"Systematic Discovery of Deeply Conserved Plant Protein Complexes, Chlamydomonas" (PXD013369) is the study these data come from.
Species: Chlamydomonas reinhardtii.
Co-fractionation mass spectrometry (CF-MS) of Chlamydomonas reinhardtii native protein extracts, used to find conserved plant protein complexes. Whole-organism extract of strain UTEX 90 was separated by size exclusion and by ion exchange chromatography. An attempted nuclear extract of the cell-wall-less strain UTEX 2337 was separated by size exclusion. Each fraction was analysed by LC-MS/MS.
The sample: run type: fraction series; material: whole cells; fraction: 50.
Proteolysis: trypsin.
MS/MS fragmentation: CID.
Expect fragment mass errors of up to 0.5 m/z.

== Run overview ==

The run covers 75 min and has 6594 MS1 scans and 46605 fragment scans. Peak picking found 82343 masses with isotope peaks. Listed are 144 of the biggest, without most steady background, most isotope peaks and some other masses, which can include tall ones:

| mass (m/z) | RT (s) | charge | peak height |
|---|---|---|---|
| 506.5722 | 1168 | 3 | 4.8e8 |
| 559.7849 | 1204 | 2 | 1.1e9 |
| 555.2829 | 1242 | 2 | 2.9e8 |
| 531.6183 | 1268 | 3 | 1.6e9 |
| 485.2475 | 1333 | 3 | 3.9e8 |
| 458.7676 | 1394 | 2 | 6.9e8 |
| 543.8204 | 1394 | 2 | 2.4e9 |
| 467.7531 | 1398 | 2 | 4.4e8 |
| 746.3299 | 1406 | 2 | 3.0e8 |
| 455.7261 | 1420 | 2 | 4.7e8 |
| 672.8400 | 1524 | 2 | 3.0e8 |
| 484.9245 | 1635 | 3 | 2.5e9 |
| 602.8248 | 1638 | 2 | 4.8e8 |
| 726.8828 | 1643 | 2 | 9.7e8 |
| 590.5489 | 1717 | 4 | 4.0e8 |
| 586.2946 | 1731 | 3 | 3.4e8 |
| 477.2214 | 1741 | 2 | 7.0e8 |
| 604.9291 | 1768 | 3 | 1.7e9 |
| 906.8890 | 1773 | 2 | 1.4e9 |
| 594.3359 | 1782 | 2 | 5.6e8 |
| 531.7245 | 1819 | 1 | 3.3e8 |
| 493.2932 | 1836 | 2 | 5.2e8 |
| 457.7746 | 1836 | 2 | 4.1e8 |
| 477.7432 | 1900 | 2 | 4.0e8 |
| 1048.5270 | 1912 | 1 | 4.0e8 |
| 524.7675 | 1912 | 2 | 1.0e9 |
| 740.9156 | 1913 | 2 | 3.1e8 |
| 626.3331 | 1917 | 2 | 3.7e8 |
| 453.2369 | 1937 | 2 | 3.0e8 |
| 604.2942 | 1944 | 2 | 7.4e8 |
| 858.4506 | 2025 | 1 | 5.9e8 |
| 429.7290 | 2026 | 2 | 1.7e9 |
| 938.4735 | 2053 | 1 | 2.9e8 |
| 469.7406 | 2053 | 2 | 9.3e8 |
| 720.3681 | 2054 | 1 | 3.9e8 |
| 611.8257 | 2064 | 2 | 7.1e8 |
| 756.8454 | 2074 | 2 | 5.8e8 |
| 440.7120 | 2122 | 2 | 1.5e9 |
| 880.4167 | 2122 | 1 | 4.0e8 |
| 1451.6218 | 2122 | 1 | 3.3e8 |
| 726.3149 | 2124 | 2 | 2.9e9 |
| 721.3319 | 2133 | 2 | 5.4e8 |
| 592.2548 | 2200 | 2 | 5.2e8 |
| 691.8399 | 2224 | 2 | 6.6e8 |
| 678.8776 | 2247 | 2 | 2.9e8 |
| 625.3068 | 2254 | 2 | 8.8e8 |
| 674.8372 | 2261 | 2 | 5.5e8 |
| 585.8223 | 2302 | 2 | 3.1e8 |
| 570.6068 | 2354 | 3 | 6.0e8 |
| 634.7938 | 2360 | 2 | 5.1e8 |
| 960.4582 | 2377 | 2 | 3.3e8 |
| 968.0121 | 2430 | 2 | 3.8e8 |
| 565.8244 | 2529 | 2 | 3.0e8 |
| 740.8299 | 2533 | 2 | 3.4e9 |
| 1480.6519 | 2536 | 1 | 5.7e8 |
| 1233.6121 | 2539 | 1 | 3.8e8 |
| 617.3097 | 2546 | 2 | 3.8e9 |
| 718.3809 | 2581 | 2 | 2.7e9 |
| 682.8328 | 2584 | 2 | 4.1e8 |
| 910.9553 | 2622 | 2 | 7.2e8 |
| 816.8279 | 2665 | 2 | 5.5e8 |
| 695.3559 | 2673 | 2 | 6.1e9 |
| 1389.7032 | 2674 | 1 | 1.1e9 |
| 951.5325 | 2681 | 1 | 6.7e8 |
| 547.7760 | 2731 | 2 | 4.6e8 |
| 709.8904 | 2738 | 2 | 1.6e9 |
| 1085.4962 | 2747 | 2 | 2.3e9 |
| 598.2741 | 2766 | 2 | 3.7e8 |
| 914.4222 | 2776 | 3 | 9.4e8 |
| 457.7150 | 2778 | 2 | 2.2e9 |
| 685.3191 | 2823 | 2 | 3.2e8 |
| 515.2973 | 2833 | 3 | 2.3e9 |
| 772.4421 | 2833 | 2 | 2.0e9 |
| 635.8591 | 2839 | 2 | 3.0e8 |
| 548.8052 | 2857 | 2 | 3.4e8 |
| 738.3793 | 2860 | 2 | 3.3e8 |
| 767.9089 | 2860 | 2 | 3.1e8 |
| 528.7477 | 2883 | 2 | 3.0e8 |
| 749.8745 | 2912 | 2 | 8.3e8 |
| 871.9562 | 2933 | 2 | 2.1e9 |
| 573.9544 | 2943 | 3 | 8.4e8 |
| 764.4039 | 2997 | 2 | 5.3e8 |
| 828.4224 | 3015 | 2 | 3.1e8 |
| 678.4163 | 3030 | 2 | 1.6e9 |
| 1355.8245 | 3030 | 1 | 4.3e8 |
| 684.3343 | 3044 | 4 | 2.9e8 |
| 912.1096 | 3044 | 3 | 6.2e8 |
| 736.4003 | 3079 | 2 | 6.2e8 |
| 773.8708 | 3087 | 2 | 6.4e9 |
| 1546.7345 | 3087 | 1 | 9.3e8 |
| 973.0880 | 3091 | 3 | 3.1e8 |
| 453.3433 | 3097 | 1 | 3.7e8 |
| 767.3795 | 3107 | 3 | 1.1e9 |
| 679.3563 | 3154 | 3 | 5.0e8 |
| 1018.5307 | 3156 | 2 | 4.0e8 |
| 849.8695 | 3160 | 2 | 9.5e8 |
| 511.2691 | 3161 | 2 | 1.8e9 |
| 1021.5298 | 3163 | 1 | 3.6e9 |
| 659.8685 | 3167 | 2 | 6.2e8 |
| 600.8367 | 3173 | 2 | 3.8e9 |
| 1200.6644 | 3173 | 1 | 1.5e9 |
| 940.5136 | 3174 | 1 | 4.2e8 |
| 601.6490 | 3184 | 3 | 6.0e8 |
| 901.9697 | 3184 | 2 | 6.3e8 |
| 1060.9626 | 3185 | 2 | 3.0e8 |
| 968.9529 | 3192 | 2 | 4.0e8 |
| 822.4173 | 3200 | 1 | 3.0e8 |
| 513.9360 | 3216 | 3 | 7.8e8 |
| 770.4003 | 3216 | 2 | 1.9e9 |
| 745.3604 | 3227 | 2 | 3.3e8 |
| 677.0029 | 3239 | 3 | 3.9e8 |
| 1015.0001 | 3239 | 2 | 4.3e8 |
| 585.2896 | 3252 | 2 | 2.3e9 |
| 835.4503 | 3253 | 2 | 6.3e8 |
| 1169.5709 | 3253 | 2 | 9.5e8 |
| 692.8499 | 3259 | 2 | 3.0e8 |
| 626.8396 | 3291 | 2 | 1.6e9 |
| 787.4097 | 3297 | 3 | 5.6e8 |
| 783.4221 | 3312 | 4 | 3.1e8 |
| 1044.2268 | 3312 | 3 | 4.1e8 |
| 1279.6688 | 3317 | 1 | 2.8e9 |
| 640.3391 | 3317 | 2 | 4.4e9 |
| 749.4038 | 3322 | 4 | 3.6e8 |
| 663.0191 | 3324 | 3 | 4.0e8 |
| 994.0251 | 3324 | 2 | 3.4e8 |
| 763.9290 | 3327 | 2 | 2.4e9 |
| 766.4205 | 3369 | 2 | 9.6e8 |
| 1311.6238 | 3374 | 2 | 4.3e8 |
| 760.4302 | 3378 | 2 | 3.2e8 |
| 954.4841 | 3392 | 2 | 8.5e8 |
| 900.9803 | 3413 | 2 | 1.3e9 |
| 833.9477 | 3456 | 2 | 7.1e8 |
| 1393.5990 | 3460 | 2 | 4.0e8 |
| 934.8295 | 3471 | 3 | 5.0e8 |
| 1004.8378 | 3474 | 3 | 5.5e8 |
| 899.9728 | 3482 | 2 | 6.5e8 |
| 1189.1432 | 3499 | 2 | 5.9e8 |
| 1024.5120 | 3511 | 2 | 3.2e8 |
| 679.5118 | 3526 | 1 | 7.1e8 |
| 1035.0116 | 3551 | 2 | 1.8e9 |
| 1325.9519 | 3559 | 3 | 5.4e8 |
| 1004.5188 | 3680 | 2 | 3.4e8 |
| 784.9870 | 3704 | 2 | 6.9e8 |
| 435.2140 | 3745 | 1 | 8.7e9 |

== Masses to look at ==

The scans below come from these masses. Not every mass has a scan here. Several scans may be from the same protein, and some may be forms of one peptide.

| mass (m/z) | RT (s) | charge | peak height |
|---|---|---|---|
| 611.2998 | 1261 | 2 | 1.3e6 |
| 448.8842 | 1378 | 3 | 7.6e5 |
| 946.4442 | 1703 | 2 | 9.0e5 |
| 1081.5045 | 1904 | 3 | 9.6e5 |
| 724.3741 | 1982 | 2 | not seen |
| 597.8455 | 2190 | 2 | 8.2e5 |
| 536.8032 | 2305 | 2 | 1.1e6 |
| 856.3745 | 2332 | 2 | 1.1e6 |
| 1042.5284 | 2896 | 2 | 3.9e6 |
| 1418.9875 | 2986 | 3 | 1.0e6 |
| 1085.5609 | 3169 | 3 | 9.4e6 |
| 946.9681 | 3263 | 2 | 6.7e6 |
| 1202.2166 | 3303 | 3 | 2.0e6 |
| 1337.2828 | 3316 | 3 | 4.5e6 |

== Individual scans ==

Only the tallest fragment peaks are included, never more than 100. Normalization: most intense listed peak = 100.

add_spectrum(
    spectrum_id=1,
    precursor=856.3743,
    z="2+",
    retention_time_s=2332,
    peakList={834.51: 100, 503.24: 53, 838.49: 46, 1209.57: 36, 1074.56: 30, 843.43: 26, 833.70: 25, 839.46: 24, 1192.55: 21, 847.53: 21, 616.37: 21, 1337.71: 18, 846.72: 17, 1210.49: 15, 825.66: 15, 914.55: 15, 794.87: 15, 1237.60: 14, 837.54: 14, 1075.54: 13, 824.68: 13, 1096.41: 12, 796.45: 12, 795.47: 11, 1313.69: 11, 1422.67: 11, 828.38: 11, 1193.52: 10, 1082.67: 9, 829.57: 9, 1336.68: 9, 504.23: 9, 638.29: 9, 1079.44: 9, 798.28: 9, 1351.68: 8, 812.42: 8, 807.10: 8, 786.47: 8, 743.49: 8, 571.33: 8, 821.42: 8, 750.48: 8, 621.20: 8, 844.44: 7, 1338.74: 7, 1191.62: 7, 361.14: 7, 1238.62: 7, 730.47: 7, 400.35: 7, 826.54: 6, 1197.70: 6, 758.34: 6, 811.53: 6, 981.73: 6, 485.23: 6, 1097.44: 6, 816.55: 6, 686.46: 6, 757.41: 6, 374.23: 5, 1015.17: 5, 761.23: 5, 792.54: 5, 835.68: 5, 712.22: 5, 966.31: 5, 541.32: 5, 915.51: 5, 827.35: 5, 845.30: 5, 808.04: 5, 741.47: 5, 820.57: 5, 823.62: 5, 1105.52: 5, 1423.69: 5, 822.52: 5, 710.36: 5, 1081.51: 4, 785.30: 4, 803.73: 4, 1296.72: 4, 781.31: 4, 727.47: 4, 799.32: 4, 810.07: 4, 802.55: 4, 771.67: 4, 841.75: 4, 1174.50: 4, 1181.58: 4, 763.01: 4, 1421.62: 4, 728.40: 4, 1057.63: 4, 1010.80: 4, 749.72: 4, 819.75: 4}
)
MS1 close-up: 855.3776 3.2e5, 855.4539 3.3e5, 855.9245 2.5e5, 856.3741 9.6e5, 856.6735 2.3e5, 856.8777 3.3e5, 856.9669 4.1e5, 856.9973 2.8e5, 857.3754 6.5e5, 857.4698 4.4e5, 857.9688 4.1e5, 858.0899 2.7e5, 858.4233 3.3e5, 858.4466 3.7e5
Peak assignments: 503.24: y5 | 616.37: y6 | 786.47: y8 | 843.43: y9 | 914.55: y10 | 1074.56: y11 | 1237.60: y12 | 1351.68: y13 | 1422.67: y14 | 361.14: b3 | 638.29: b5 | 798.28: b6 | 1096.41: b10 | 1209.57: b11 | 1421.62: b13 | 485.23: y5-H2O | 621.20: b5-NH3 | 781.31: b6-NH3 | 966.31: b9-NH3 | 1079.44: b10-NH3 | 1192.55: b11-NH3 | 847.53: parent-H2O++ | 504.23: y5 iso1 | 799.32: b6 iso1 | 844.44: y9 iso1 | 915.51: y10 iso1 | 1075.54: y11 iso1 | 1097.44: b10 iso1 | 1193.52: b11-NH3 iso1 | 1210.49: b11 iso1 | 1238.62: y12 iso1 | 1423.69: y14 iso1
Sequence: C(+57.02)EANYC(+57.02)AGGLLPDGSK
Certainty: 99%
From: Kazal-like domain-containing protein (CHLRE_14g632450v5, A0A2K3CYT0)

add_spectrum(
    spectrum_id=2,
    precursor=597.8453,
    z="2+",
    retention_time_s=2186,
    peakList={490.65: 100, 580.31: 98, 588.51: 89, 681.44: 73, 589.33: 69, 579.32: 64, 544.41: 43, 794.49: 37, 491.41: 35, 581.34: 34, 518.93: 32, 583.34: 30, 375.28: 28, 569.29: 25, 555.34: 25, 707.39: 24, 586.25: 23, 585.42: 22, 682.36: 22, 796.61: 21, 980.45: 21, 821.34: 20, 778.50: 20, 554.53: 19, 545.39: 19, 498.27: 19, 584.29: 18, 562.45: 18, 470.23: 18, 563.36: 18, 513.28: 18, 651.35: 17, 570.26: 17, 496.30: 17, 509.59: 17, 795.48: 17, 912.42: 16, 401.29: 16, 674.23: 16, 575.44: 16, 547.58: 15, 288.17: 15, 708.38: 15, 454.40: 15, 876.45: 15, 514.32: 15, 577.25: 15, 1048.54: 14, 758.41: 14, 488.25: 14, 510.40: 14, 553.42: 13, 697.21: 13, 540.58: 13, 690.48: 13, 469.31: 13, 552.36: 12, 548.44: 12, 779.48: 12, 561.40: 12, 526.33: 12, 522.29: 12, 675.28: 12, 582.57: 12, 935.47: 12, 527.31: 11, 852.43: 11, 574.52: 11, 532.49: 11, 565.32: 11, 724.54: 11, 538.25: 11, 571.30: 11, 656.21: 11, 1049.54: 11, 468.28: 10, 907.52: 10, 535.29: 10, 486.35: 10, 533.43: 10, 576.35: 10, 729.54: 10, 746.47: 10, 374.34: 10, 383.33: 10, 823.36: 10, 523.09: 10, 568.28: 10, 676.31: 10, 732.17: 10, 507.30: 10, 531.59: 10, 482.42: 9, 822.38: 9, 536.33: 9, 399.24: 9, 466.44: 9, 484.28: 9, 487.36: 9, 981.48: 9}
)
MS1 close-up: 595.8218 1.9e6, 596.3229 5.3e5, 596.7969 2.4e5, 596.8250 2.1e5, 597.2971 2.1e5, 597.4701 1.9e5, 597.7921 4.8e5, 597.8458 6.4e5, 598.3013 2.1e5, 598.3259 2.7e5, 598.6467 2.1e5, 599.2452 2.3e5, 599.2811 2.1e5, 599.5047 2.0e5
Peak assignments: 374.34: y3 | 544.41: y5 | 681.44: y6 | 794.49: y7 | 907.52: y8 | 518.93: y9++ | 288.17: b3 | 401.29: b4 | 651.35: b6 | 821.34: b8 | 935.47: b9 | 1048.54: b10 | 469.31: y4-H2O | 496.30: b5-H2O | 588.51: parent-H2O++ | 545.39: y5 iso1 | 682.36: y6 iso1 | 795.48: y7 iso1 | 822.38: b8 iso1 | 1049.54: b10 iso1
Sequence: SAELLHGLNIK
Certainty: 99%
From: DNA ligase (NAD(+)) (CHLRE_06g294200v5, A0A2K3DQM5)

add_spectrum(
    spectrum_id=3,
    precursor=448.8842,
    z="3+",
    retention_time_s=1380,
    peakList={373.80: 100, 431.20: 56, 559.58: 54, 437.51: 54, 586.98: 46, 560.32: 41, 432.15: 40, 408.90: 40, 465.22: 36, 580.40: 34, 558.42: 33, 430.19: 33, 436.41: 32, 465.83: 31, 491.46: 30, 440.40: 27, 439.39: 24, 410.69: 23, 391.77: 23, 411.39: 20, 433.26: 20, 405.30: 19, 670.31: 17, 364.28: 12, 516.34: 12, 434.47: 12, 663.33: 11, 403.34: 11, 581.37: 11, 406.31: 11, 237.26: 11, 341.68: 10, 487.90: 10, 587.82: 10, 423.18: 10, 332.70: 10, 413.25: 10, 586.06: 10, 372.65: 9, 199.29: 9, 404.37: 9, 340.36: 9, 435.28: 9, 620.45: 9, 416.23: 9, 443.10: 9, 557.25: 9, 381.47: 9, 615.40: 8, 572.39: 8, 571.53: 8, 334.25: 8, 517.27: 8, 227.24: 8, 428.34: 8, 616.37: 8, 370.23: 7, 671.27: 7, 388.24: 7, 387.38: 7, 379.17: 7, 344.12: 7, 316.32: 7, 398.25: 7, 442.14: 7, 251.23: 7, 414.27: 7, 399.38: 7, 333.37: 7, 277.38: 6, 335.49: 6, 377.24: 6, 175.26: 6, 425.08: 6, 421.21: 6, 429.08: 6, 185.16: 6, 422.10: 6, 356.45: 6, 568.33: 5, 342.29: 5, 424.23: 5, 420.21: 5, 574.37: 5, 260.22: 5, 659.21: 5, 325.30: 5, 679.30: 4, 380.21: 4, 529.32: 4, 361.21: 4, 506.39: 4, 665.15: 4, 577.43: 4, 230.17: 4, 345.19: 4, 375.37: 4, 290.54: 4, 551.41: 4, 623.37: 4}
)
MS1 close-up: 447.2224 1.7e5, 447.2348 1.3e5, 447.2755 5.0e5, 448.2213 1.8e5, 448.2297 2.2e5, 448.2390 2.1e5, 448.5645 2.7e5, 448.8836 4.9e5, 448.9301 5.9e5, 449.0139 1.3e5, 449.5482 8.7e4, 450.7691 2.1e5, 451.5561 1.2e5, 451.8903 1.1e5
Peak assignments: 175.26: y1 | 580.40: y4 | 679.30: y5 | 340.36: y5++ | 408.90: y6++ | 465.22: y7++ | 558.42: y8++ | 586.98: y9++ | 615.40: y10++ | 230.17: b3 | 416.23: b4 | 529.32: b5 | 586.06: b10++ | 581.37: y4 iso1
Sequence: DGGWIHVHMHR
Certainty: 99%
From: Calcium/calmodulin-dependent protein kinase II association-domain domain-containing protein (CHLRE_07g327350v5, A0A2K3DJN8)

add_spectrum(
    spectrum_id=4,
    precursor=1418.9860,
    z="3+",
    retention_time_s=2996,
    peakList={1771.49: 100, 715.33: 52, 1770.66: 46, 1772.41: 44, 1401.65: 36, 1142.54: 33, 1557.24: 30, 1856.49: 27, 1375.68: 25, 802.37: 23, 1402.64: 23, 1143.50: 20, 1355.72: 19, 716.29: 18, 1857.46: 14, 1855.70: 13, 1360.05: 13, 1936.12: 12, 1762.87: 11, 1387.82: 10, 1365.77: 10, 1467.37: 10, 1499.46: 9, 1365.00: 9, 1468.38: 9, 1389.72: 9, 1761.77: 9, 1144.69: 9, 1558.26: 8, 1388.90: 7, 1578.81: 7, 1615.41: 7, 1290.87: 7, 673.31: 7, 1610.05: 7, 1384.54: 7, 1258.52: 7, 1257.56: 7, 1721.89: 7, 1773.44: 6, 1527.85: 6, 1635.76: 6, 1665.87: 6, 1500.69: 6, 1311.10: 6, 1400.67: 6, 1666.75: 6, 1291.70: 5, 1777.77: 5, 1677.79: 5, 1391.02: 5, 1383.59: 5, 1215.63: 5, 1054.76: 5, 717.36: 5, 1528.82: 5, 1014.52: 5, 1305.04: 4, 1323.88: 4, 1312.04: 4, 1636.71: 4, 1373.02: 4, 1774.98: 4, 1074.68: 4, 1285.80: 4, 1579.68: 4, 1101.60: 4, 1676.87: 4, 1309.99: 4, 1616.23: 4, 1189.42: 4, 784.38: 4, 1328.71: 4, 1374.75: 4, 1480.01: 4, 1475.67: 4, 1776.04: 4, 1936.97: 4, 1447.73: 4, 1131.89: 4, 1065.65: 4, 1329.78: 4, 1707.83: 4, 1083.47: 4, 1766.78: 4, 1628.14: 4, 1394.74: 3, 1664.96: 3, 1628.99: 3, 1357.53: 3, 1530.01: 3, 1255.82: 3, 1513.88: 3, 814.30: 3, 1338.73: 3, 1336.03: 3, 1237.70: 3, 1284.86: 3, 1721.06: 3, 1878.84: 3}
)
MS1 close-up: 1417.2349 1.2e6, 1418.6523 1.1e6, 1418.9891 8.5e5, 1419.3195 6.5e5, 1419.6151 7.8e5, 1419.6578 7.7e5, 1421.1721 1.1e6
Peak assignments: 715.33: y6 | 814.30: y7 | 1142.54: y10 | 1257.56: y11 | 1328.71: y12 | 1475.67: y13 | 1635.76: y14 | 1777.77: y16 | 1878.84: y17 | 1771.49: y33++ | 1855.70: y35++ | 1774.98: b17 | 1499.46: b29++ | 1770.66: b34++ | 1761.77: b34-NH3++ or b34-H2O++ | 716.29: y6 iso1 | 1143.50: y10 iso1 | 1329.78: y12 iso1 | 1636.71: y14 iso1 | 1776.04: b17 iso1
Sequence: DAVVC(+57.02)PAPDTPVEKPVVTC(+57.02)PSGVTAAC(+57.02)FADPC(+57.02)AVPPADC(+57.02)R at M+1
Certainty: 90%
From: Kazal-like domain-containing protein (CHLRE_14g632450v5, A0A2K3CYT0)

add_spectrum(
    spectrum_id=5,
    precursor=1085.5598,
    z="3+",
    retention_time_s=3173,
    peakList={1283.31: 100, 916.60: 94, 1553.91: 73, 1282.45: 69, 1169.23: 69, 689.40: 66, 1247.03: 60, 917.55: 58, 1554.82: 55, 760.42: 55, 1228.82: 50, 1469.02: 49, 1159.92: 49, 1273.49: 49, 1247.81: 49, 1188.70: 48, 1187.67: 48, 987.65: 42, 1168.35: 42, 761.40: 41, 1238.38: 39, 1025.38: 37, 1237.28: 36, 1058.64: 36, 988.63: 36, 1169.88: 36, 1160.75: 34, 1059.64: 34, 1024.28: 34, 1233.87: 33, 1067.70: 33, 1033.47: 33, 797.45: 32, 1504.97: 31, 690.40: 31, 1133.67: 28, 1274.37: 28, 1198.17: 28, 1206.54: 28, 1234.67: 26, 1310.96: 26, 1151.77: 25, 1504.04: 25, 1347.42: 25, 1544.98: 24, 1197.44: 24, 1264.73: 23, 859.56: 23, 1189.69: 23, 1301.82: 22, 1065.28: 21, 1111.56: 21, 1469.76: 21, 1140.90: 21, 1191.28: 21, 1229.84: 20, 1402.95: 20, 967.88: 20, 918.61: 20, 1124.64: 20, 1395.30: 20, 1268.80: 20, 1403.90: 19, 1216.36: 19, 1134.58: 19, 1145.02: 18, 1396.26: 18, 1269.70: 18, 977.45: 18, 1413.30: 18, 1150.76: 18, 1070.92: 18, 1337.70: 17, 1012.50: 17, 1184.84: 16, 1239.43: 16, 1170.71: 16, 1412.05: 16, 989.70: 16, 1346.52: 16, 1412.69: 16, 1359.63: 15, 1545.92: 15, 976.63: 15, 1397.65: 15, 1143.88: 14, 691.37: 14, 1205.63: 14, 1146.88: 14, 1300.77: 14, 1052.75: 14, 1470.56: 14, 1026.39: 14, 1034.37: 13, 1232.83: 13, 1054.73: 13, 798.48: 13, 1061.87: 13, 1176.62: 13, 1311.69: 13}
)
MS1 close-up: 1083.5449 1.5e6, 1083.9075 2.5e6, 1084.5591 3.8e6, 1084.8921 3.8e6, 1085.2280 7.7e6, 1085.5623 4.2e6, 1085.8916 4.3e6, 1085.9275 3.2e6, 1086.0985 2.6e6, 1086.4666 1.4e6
Peak assignments: 689.40: y7 | 760.42: y8 | 859.56: y9 | 916.60: y10 | 987.65: y11 | 1058.64: y12 | 1187.67: y13 | 1300.77: y14 | 1151.77: y24++ | 1228.82: y26++ | 797.45: b8 | 977.45: b20++ | 1033.47: b21++ | 1133.67: b23++ | 1169.23: b24++ | 1247.03: b26++ | 1469.02: b31++ | 1553.91: b33++ | 690.40: y7 iso1 | 798.48: b8 iso1 | 917.55: y10 iso1
Sequence: SVTISHATPGGAALTDQ(+0.98)DQTLEAAGVAGAMLAVK at M+2
Certainty: 35%
Not ruled out: SVTISHATPGGAALTDQDQ(+0.98)TLEAAGVAGAMLAVK at M+2 (confidence 35%); SVTISHATPGGAALTDQDQTLEAAGVAGAMLAVK at M+3 (confidence 20%)
A deamidated peptide is hard to tell from a heavier isotope of the unmodified one.
From: Uncharacterized protein (CHLRE_03g191150v5, A8IRX8)

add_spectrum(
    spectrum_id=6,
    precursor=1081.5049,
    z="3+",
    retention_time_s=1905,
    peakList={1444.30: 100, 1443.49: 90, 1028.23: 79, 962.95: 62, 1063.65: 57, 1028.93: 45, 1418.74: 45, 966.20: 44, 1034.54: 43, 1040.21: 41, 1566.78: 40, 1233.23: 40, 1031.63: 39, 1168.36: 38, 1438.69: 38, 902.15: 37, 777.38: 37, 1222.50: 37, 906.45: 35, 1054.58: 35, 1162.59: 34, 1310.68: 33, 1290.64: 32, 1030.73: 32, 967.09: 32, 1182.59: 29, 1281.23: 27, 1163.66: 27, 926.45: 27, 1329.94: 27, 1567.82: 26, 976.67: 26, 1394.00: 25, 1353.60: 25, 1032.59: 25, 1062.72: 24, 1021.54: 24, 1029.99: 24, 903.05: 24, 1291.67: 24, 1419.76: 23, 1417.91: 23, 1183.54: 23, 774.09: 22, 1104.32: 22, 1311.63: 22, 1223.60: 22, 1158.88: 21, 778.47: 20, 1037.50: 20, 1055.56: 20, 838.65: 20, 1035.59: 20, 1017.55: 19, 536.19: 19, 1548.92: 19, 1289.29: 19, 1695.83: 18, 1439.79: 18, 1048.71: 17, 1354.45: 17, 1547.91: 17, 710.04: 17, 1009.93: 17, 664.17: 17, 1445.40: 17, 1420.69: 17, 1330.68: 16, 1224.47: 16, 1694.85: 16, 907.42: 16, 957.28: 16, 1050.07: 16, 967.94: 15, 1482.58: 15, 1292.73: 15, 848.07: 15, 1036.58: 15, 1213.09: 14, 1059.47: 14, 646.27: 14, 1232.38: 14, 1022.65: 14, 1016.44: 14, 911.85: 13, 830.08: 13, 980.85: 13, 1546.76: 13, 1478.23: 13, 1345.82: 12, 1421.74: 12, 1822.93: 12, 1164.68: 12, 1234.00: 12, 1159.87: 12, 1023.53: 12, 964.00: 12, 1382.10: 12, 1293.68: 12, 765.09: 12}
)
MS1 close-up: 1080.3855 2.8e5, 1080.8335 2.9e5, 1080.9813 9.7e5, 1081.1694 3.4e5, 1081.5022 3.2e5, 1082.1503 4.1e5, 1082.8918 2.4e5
Peak assignments: 536.19: y4 | 777.38: y6 | 906.45: y7 | 1034.54: y8 | 1162.59: y9 | 1290.64: y10 | 1418.74: y11 | 710.04: y11++ | 1546.76: y12 | 774.09: y12++ | 902.15: y14++ | 966.20: y15++ | 1222.50: y19++ | 1329.94: y21++ | 1394.00: y22++ | 926.45: b9 | 1054.58: b10 | 1182.59: b11 | 1310.68: b12 | 1438.69: b13 | 1566.78: b14 | 1694.85: b15 | 848.07: b15++ | 1822.93: b16 | 1040.21: b18++ | 1104.32: b19++ | 1168.36: b20++ | 1289.29: b22++ | 1417.91: b24++ | 1547.91: b26++ | 1017.55: y8-NH3 | 1037.50: b10-NH3 | 778.47: y6 iso1 | 907.42: y7 iso1 | 1035.59: y8 iso1 | 1055.56: b10 iso1 | 1163.66: y9 iso1 | 1183.54: b11 iso1 | 1291.67: y10 iso1 | 1311.63: b12 iso1 | 1419.76: y11 iso1 | 1439.79: b13 iso1 | 1567.82: b14 iso1 | 1695.83: b15 iso1
Sequence: TQGPAQSQQQQQQQQQQQQQELQEEMK at M+2
Certainty: 85%
From: DNA ligase (NAD(+)) (CHLRE_06g294200v5, A0A2K3DQM5)

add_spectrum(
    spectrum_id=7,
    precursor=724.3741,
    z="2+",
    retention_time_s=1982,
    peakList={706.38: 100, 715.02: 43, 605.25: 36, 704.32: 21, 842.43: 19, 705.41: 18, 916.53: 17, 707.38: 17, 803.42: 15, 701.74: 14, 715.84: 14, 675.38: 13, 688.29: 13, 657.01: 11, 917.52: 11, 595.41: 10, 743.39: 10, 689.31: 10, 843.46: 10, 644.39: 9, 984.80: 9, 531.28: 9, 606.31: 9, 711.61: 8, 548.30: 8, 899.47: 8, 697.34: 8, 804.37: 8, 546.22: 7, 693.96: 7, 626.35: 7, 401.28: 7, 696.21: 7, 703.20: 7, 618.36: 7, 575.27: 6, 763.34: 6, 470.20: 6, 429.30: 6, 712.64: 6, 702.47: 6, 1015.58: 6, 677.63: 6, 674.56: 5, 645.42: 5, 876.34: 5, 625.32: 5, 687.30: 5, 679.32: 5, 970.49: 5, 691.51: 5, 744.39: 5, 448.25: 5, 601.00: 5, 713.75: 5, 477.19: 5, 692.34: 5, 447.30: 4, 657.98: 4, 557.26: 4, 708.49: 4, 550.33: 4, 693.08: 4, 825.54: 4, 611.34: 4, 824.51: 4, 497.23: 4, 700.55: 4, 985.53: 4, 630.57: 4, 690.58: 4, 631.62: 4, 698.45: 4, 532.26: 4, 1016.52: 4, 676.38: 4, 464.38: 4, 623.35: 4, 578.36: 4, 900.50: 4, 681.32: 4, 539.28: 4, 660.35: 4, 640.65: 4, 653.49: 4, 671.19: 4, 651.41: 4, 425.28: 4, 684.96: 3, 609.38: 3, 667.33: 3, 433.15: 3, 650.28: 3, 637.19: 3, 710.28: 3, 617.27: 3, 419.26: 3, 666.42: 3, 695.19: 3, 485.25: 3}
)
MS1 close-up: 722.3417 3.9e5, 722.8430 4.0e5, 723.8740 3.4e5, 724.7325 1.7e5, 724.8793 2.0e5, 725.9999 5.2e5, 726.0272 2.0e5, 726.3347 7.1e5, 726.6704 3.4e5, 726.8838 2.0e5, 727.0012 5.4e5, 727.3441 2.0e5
Peak assignments: 477.19: y5 | 548.30: y6 | 605.25: y7 | 704.32: y8 | 803.42: y9 | 916.53: y10 | 1015.58: y11 | 531.28: b5 | 644.39: b6 | 743.39: b7 | 842.43: b8 | 970.49: b10 | 687.30: y8-NH3 | 626.35: b6-H2O | 715.02: parent-H2O++ | 532.26: b5 iso1 | 606.31: y7 iso1 | 744.39: b7 iso1 | 804.37: y9 iso1 | 843.46: b8 iso1 | 917.52: y10 iso1 | 1016.52: y11 iso1
Sequence: SDTQVLVVGADAGSK at M+1
Certainty: 99%
From: DNA ligase (NAD(+)) (CHLRE_06g294200v5, A0A2K3DQM5)

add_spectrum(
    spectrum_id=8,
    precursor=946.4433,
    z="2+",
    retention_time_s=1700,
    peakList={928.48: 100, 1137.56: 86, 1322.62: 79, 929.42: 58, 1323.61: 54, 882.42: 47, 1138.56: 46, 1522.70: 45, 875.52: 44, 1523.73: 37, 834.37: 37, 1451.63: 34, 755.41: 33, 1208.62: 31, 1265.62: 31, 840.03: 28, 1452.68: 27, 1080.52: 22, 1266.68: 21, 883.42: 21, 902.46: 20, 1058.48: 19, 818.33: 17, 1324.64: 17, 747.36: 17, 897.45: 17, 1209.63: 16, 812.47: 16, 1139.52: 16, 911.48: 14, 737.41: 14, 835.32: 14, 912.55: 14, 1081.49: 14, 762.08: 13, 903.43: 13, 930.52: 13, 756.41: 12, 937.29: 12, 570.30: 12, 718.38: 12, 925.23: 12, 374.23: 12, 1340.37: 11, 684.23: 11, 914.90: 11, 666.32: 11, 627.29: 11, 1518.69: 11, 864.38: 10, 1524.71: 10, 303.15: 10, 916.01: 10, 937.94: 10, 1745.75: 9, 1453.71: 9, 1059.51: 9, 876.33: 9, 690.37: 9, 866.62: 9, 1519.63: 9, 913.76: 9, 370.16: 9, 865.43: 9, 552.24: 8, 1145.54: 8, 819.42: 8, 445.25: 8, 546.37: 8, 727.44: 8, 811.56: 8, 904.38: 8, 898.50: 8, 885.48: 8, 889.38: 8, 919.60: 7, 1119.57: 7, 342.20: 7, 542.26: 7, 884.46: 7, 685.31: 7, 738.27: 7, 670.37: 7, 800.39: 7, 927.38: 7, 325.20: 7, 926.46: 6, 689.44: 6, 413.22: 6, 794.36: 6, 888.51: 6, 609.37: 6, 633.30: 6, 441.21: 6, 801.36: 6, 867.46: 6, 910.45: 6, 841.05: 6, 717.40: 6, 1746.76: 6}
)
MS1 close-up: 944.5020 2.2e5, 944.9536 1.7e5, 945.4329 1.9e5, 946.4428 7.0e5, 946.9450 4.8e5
Peak assignments: 374.23: y4 | 445.25: y5 | 546.37: y6 | 690.37: y8 | 747.36: y9 | 834.37: y10 | 1080.52: y12 | 1137.56: y13 | 1208.62: y14 | 1265.62: y15 | 1322.62: y16 | 1451.63: y17 | 1522.70: y18 | 762.08: y18++ | 811.56: y19++ | 840.03: y20++ | 875.52: y21++ | 370.16: b5 | 441.21: b6 | 570.30: b7 | 627.29: b8 | 684.23: b9 | 755.41: b10 | 812.47: b11 | 1058.48: b13 | 1145.54: b14 | 1518.69: b19 | 1745.75: b22 | 1119.57: y13-H2O | 717.40: y17-H2O++ | 552.24: b7-H2O | 609.37: b8-H2O | 666.32: b9-H2O | 737.41: b10-H2O | 794.36: b11-H2O | 342.20: a5 | 413.22: a6 | 542.26: a7 | 727.44: a10 | 937.29: parent-H2O++ | 738.27: b10-H2O iso1 | 756.41: b10 iso1 | 835.32: y10 iso1 | 1059.51: b13 iso1 | 1081.49: y12 iso1 | 1138.56: y13 iso1 | 1209.63: y14 iso1 | 1266.68: y15 iso1 | 1323.61: y16 iso1 | 1452.68: y17 iso1 | 1519.63: b19 iso1 | 1523.73: y18 iso1 | 1746.76: b22 iso1
Sequence: AAAGVAEGGAGMDSGGSTAGGLK
Certainty: 99%
From: DNA ligase (NAD(+)) (CHLRE_06g294200v5, A0A2K3DQM5)

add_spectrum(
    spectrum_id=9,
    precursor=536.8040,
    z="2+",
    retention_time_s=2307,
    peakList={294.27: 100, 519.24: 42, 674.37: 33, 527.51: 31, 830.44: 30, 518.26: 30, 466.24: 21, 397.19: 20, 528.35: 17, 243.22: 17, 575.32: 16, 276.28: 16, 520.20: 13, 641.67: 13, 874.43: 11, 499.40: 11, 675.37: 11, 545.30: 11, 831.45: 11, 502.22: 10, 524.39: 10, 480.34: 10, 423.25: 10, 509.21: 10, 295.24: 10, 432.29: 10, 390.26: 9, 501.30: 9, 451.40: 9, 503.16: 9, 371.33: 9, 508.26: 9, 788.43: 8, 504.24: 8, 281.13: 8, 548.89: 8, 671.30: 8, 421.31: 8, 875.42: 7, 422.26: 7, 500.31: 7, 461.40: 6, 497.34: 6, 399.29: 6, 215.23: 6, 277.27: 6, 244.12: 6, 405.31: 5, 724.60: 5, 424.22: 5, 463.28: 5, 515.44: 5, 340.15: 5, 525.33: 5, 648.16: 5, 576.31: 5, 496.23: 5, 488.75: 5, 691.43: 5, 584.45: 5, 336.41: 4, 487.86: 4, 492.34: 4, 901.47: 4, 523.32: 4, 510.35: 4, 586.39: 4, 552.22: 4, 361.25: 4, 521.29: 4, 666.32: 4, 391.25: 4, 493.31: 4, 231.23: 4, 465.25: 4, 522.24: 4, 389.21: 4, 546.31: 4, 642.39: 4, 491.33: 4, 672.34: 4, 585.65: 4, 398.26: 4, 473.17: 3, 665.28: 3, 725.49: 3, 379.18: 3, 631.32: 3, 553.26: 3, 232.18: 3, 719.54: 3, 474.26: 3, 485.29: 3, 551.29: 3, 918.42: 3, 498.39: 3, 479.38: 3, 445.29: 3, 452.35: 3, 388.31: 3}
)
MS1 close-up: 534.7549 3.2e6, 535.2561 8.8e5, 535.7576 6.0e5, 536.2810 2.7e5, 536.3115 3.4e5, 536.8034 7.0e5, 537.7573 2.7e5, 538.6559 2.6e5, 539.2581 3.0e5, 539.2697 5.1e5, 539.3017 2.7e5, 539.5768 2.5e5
Peak assignments: 432.29: y4 | 545.30: y5 | 674.37: y6 | 830.44: y8 | 480.34: y9++ | 243.22: b2 | 399.29: b4 | 371.33: a4 | 527.51: parent-H2O++ | 546.31: y5 iso1 | 675.37: y6 iso1 | 831.45: y8 iso1
Sequence: LEGVELTVGR
Certainty: 99%
From: DNA ligase (NAD(+)) (CHLRE_06g294200v5, A0A2K3DQM5)

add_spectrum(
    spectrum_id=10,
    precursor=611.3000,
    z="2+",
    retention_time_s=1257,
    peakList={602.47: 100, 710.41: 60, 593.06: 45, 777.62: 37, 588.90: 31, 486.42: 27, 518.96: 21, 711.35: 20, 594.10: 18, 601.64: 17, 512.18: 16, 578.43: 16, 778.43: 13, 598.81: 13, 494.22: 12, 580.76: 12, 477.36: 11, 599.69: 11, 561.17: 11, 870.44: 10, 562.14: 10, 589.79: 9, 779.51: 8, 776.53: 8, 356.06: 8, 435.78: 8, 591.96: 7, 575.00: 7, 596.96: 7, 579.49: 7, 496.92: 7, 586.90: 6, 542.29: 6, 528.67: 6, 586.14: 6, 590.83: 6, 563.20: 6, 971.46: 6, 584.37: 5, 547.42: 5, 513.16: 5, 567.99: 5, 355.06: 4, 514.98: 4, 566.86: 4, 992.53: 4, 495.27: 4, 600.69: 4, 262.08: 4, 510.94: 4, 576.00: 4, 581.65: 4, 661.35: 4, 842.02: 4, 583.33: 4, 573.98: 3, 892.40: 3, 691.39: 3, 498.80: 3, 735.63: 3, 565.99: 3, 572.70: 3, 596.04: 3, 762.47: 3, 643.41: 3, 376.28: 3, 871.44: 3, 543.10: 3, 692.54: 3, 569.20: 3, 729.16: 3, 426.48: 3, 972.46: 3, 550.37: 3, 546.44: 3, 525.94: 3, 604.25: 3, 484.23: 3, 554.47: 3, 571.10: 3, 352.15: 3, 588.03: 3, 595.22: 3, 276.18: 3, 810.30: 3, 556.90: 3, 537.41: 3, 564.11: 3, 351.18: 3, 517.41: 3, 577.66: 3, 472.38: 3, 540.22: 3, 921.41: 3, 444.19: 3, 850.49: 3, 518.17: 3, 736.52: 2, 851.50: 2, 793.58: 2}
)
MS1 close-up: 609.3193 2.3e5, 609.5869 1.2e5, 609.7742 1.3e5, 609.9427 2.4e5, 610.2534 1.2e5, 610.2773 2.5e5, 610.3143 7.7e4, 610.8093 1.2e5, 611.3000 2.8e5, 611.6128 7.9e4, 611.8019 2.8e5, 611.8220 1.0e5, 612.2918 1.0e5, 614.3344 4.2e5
Peak assignments: 710.41: y8 | 870.44: y9 | 971.46: y10 | 486.42: y10++ | 352.15: b3 | 512.18: b4 | 477.36: y10-H2O++ | 494.22: b4-H2O | 484.23: a4 | 602.47: parent-H2O++ | 495.27: b4-H2O iso1 | 513.16: b4 iso1 | 711.35: y8 iso1 | 871.44: y9 iso1 | 972.46: y10 iso1
Sequence: SYTC(+57.02)PPGAAVAK
Certainty: 90%
From: Kazal-like domain-containing protein (CHLRE_14g632450v5, A0A2K3CYT0)

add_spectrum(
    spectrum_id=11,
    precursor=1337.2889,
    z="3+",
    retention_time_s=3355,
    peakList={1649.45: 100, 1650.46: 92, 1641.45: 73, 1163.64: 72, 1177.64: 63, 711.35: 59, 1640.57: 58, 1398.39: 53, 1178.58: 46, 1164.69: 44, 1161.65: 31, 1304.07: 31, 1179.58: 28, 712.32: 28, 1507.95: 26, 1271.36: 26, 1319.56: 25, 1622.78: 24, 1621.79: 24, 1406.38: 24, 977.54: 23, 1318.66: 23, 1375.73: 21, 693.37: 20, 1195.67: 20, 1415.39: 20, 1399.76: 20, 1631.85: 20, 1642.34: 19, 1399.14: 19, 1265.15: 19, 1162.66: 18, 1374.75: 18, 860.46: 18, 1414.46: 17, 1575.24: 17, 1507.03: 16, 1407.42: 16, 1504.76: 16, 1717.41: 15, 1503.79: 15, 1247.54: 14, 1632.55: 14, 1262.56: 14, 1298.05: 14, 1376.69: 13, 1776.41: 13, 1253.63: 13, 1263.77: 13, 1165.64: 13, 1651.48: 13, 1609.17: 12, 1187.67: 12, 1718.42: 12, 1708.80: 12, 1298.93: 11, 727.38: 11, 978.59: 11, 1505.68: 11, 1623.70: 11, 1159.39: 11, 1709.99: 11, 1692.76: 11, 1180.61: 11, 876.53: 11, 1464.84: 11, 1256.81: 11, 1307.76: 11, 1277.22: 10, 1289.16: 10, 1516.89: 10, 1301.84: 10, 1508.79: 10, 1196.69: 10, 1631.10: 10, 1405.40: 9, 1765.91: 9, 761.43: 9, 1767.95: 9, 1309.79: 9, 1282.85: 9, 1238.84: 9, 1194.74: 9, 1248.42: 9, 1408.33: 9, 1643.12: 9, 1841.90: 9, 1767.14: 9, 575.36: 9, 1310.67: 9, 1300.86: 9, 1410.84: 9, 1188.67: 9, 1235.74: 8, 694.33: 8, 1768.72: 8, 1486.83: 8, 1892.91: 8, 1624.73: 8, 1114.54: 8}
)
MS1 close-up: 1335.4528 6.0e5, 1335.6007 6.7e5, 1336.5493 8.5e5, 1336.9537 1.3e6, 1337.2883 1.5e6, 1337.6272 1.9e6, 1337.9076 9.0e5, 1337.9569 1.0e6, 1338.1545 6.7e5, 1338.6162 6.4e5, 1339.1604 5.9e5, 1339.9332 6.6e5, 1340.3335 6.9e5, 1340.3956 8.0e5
Peak assignments: 575.36: y5 | 860.46: y7 | 1374.75: y12 | 1503.79: y13 | 1304.07: y24++ | 1187.67: b12 | 1300.86: b13 | 1717.41: b33++ | 1194.74: b24-H2O++ | 1188.67: b12 iso1 | 1504.76: y13 iso1
Sequence: AAALPASAVC(+57.02)FQLTC(+57.02)SGQSLN(+0.98)GAEVEPC(+57.02)SAVWVDPDTK at M+2
Certainty: 40%
From: Kazal-like domain-containing protein (CHLRE_14g632450v5, A0A2K3CYT0), if the peptide is right

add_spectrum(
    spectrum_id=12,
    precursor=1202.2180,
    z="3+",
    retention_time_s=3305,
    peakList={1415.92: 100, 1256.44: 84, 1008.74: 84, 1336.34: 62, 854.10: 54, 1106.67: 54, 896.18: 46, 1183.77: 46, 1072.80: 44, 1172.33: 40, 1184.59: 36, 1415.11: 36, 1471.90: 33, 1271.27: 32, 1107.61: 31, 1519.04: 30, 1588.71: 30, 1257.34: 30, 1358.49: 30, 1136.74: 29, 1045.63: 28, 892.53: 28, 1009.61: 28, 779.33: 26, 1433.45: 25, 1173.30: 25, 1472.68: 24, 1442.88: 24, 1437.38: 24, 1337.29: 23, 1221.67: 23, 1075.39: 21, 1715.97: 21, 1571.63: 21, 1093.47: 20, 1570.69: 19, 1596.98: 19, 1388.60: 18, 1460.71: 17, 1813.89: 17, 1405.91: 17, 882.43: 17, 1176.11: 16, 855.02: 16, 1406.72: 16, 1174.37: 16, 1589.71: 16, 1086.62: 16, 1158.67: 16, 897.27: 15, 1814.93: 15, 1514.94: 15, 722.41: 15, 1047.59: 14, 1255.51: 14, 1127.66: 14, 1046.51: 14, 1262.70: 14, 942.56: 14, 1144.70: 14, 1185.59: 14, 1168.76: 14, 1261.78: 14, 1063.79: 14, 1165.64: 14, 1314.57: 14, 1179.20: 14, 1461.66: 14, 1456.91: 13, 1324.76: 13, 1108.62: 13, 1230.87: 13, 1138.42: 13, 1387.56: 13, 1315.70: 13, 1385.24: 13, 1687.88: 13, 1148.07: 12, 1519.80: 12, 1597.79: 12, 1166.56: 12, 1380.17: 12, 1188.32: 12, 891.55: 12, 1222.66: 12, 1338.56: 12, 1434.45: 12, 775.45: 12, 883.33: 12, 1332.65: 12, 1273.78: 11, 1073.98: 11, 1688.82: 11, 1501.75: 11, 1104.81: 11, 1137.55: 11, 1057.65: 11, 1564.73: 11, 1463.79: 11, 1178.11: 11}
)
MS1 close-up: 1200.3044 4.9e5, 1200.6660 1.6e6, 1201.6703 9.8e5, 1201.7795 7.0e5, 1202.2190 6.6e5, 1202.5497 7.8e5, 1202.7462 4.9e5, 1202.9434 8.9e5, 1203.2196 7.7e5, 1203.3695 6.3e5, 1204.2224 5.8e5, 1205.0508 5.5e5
Peak assignments: 1106.67: y10 | 1221.67: y11 | 1564.73: y14 | 896.18: y16++ | 1008.74: y18++ | 1072.80: y19++ | 1136.74: y20++ | 1172.33: y21++ | 1256.44: y23++ | 1336.34: y24++ | 1471.90: y27++ | 1093.47: b11 | 1261.78: b13 | 1332.65: b14 | 1460.71: b15 | 1588.71: b16 | 1813.89: b18 | 775.45: y7 or b8 | 1415.11: y26++ or b27++ | 1107.61: y10 iso1 | 1222.66: y11 iso1 | 1461.66: b15 iso1 | 1589.71: b16 iso1 | 1814.93: b18 iso1
Sequence: STTDGSILGTC(+57.02)PAAQQPQPEDDLDPFSGC(+57.02)LGNVR at M+1
Certainty: 90%
From: Kazal-like domain-containing protein (CHLRE_14g632450v5, A0A2K3CYT0)

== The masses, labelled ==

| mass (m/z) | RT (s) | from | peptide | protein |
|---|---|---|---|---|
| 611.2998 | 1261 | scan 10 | SYTC(+57.02)PPGAAVAK | Kazal-like domain-containing protein (A0A2K3CYT0) |
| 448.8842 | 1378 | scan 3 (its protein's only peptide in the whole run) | DGGWIHVHMHR | Calcium/calmodulin-dependent protein kinase II association-domain domain-containing protein (A0A2K3DJN8) (rests on one peptide) |
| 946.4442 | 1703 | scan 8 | AAAGVAEGGAGMDSGGSTAGGLK | DNA ligase (NAD(+)) (A0A2K3DQM5) |
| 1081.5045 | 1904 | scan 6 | TQGPAQSQQQQQQQQQQQQQELQEEMK at M+2 | DNA ligase (NAD(+)) (A0A2K3DQM5) |
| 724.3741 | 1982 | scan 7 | SDTQVLVVGADAGSK at M+1 | DNA ligase (NAD(+)) (A0A2K3DQM5) |
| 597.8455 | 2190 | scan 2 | SAELLHGLNIK | DNA ligase (NAD(+)) (A0A2K3DQM5) |
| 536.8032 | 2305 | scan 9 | LEGVELTVGR | DNA ligase (NAD(+)) (A0A2K3DQM5) |
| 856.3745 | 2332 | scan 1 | C(+57.02)EANYC(+57.02)AGGLLPDGSK | Kazal-like domain-containing protein (A0A2K3CYT0) |
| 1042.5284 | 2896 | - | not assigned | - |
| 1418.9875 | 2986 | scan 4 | DAVVC(+57.02)PAPDTPVEKPVVTC(+57.02)PSGVTAAC(+57.02)FADPC(+57.02)AVPPADC(+57.02)R at M+1 | Kazal-like domain-containing protein (A0A2K3CYT0) |
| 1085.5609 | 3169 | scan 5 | SVTISHATPGGAALTDQ(+0.98)DQTLEAAGVAGAMLAVK at M+2 (uncertain) | Uncharacterized protein (A8IRX8) |
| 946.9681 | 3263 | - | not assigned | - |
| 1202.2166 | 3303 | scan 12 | STTDGSILGTC(+57.02)PAAQQPQPEDDLDPFSGC(+57.02)LGNVR at M+1 | Kazal-like domain-containing protein (A0A2K3CYT0) |
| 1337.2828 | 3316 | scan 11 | AAALPASAVC(+57.02)FQLTC(+57.02)SGQSLN(+0.98)GAEVEPC(+57.02)SAVWVDPDTK at M+2 (only a guess) | Kazal-like domain-containing protein (A0A2K3CYT0), if the peptide is right |

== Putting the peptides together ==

- Scans 1, 4, 10 and 12: 4 peptides of Kazal-like domain-containing protein (CHLRE_14g632450v5, A0A2K3CYT0). These scans cover residues 35-46, 461-494, 543-582 and 591-606 of its 1054 residues. Scan 11 may belong here too.
- Scans 2, 6, 7, 8 and 9: 5 peptides of DNA ligase (NAD(+)) (CHLRE_06g294200v5, A0A2K3DQM5). These scans cover residues 166-192, 549-558, 742-752, 863-885 and 928-942 of its 966 residues.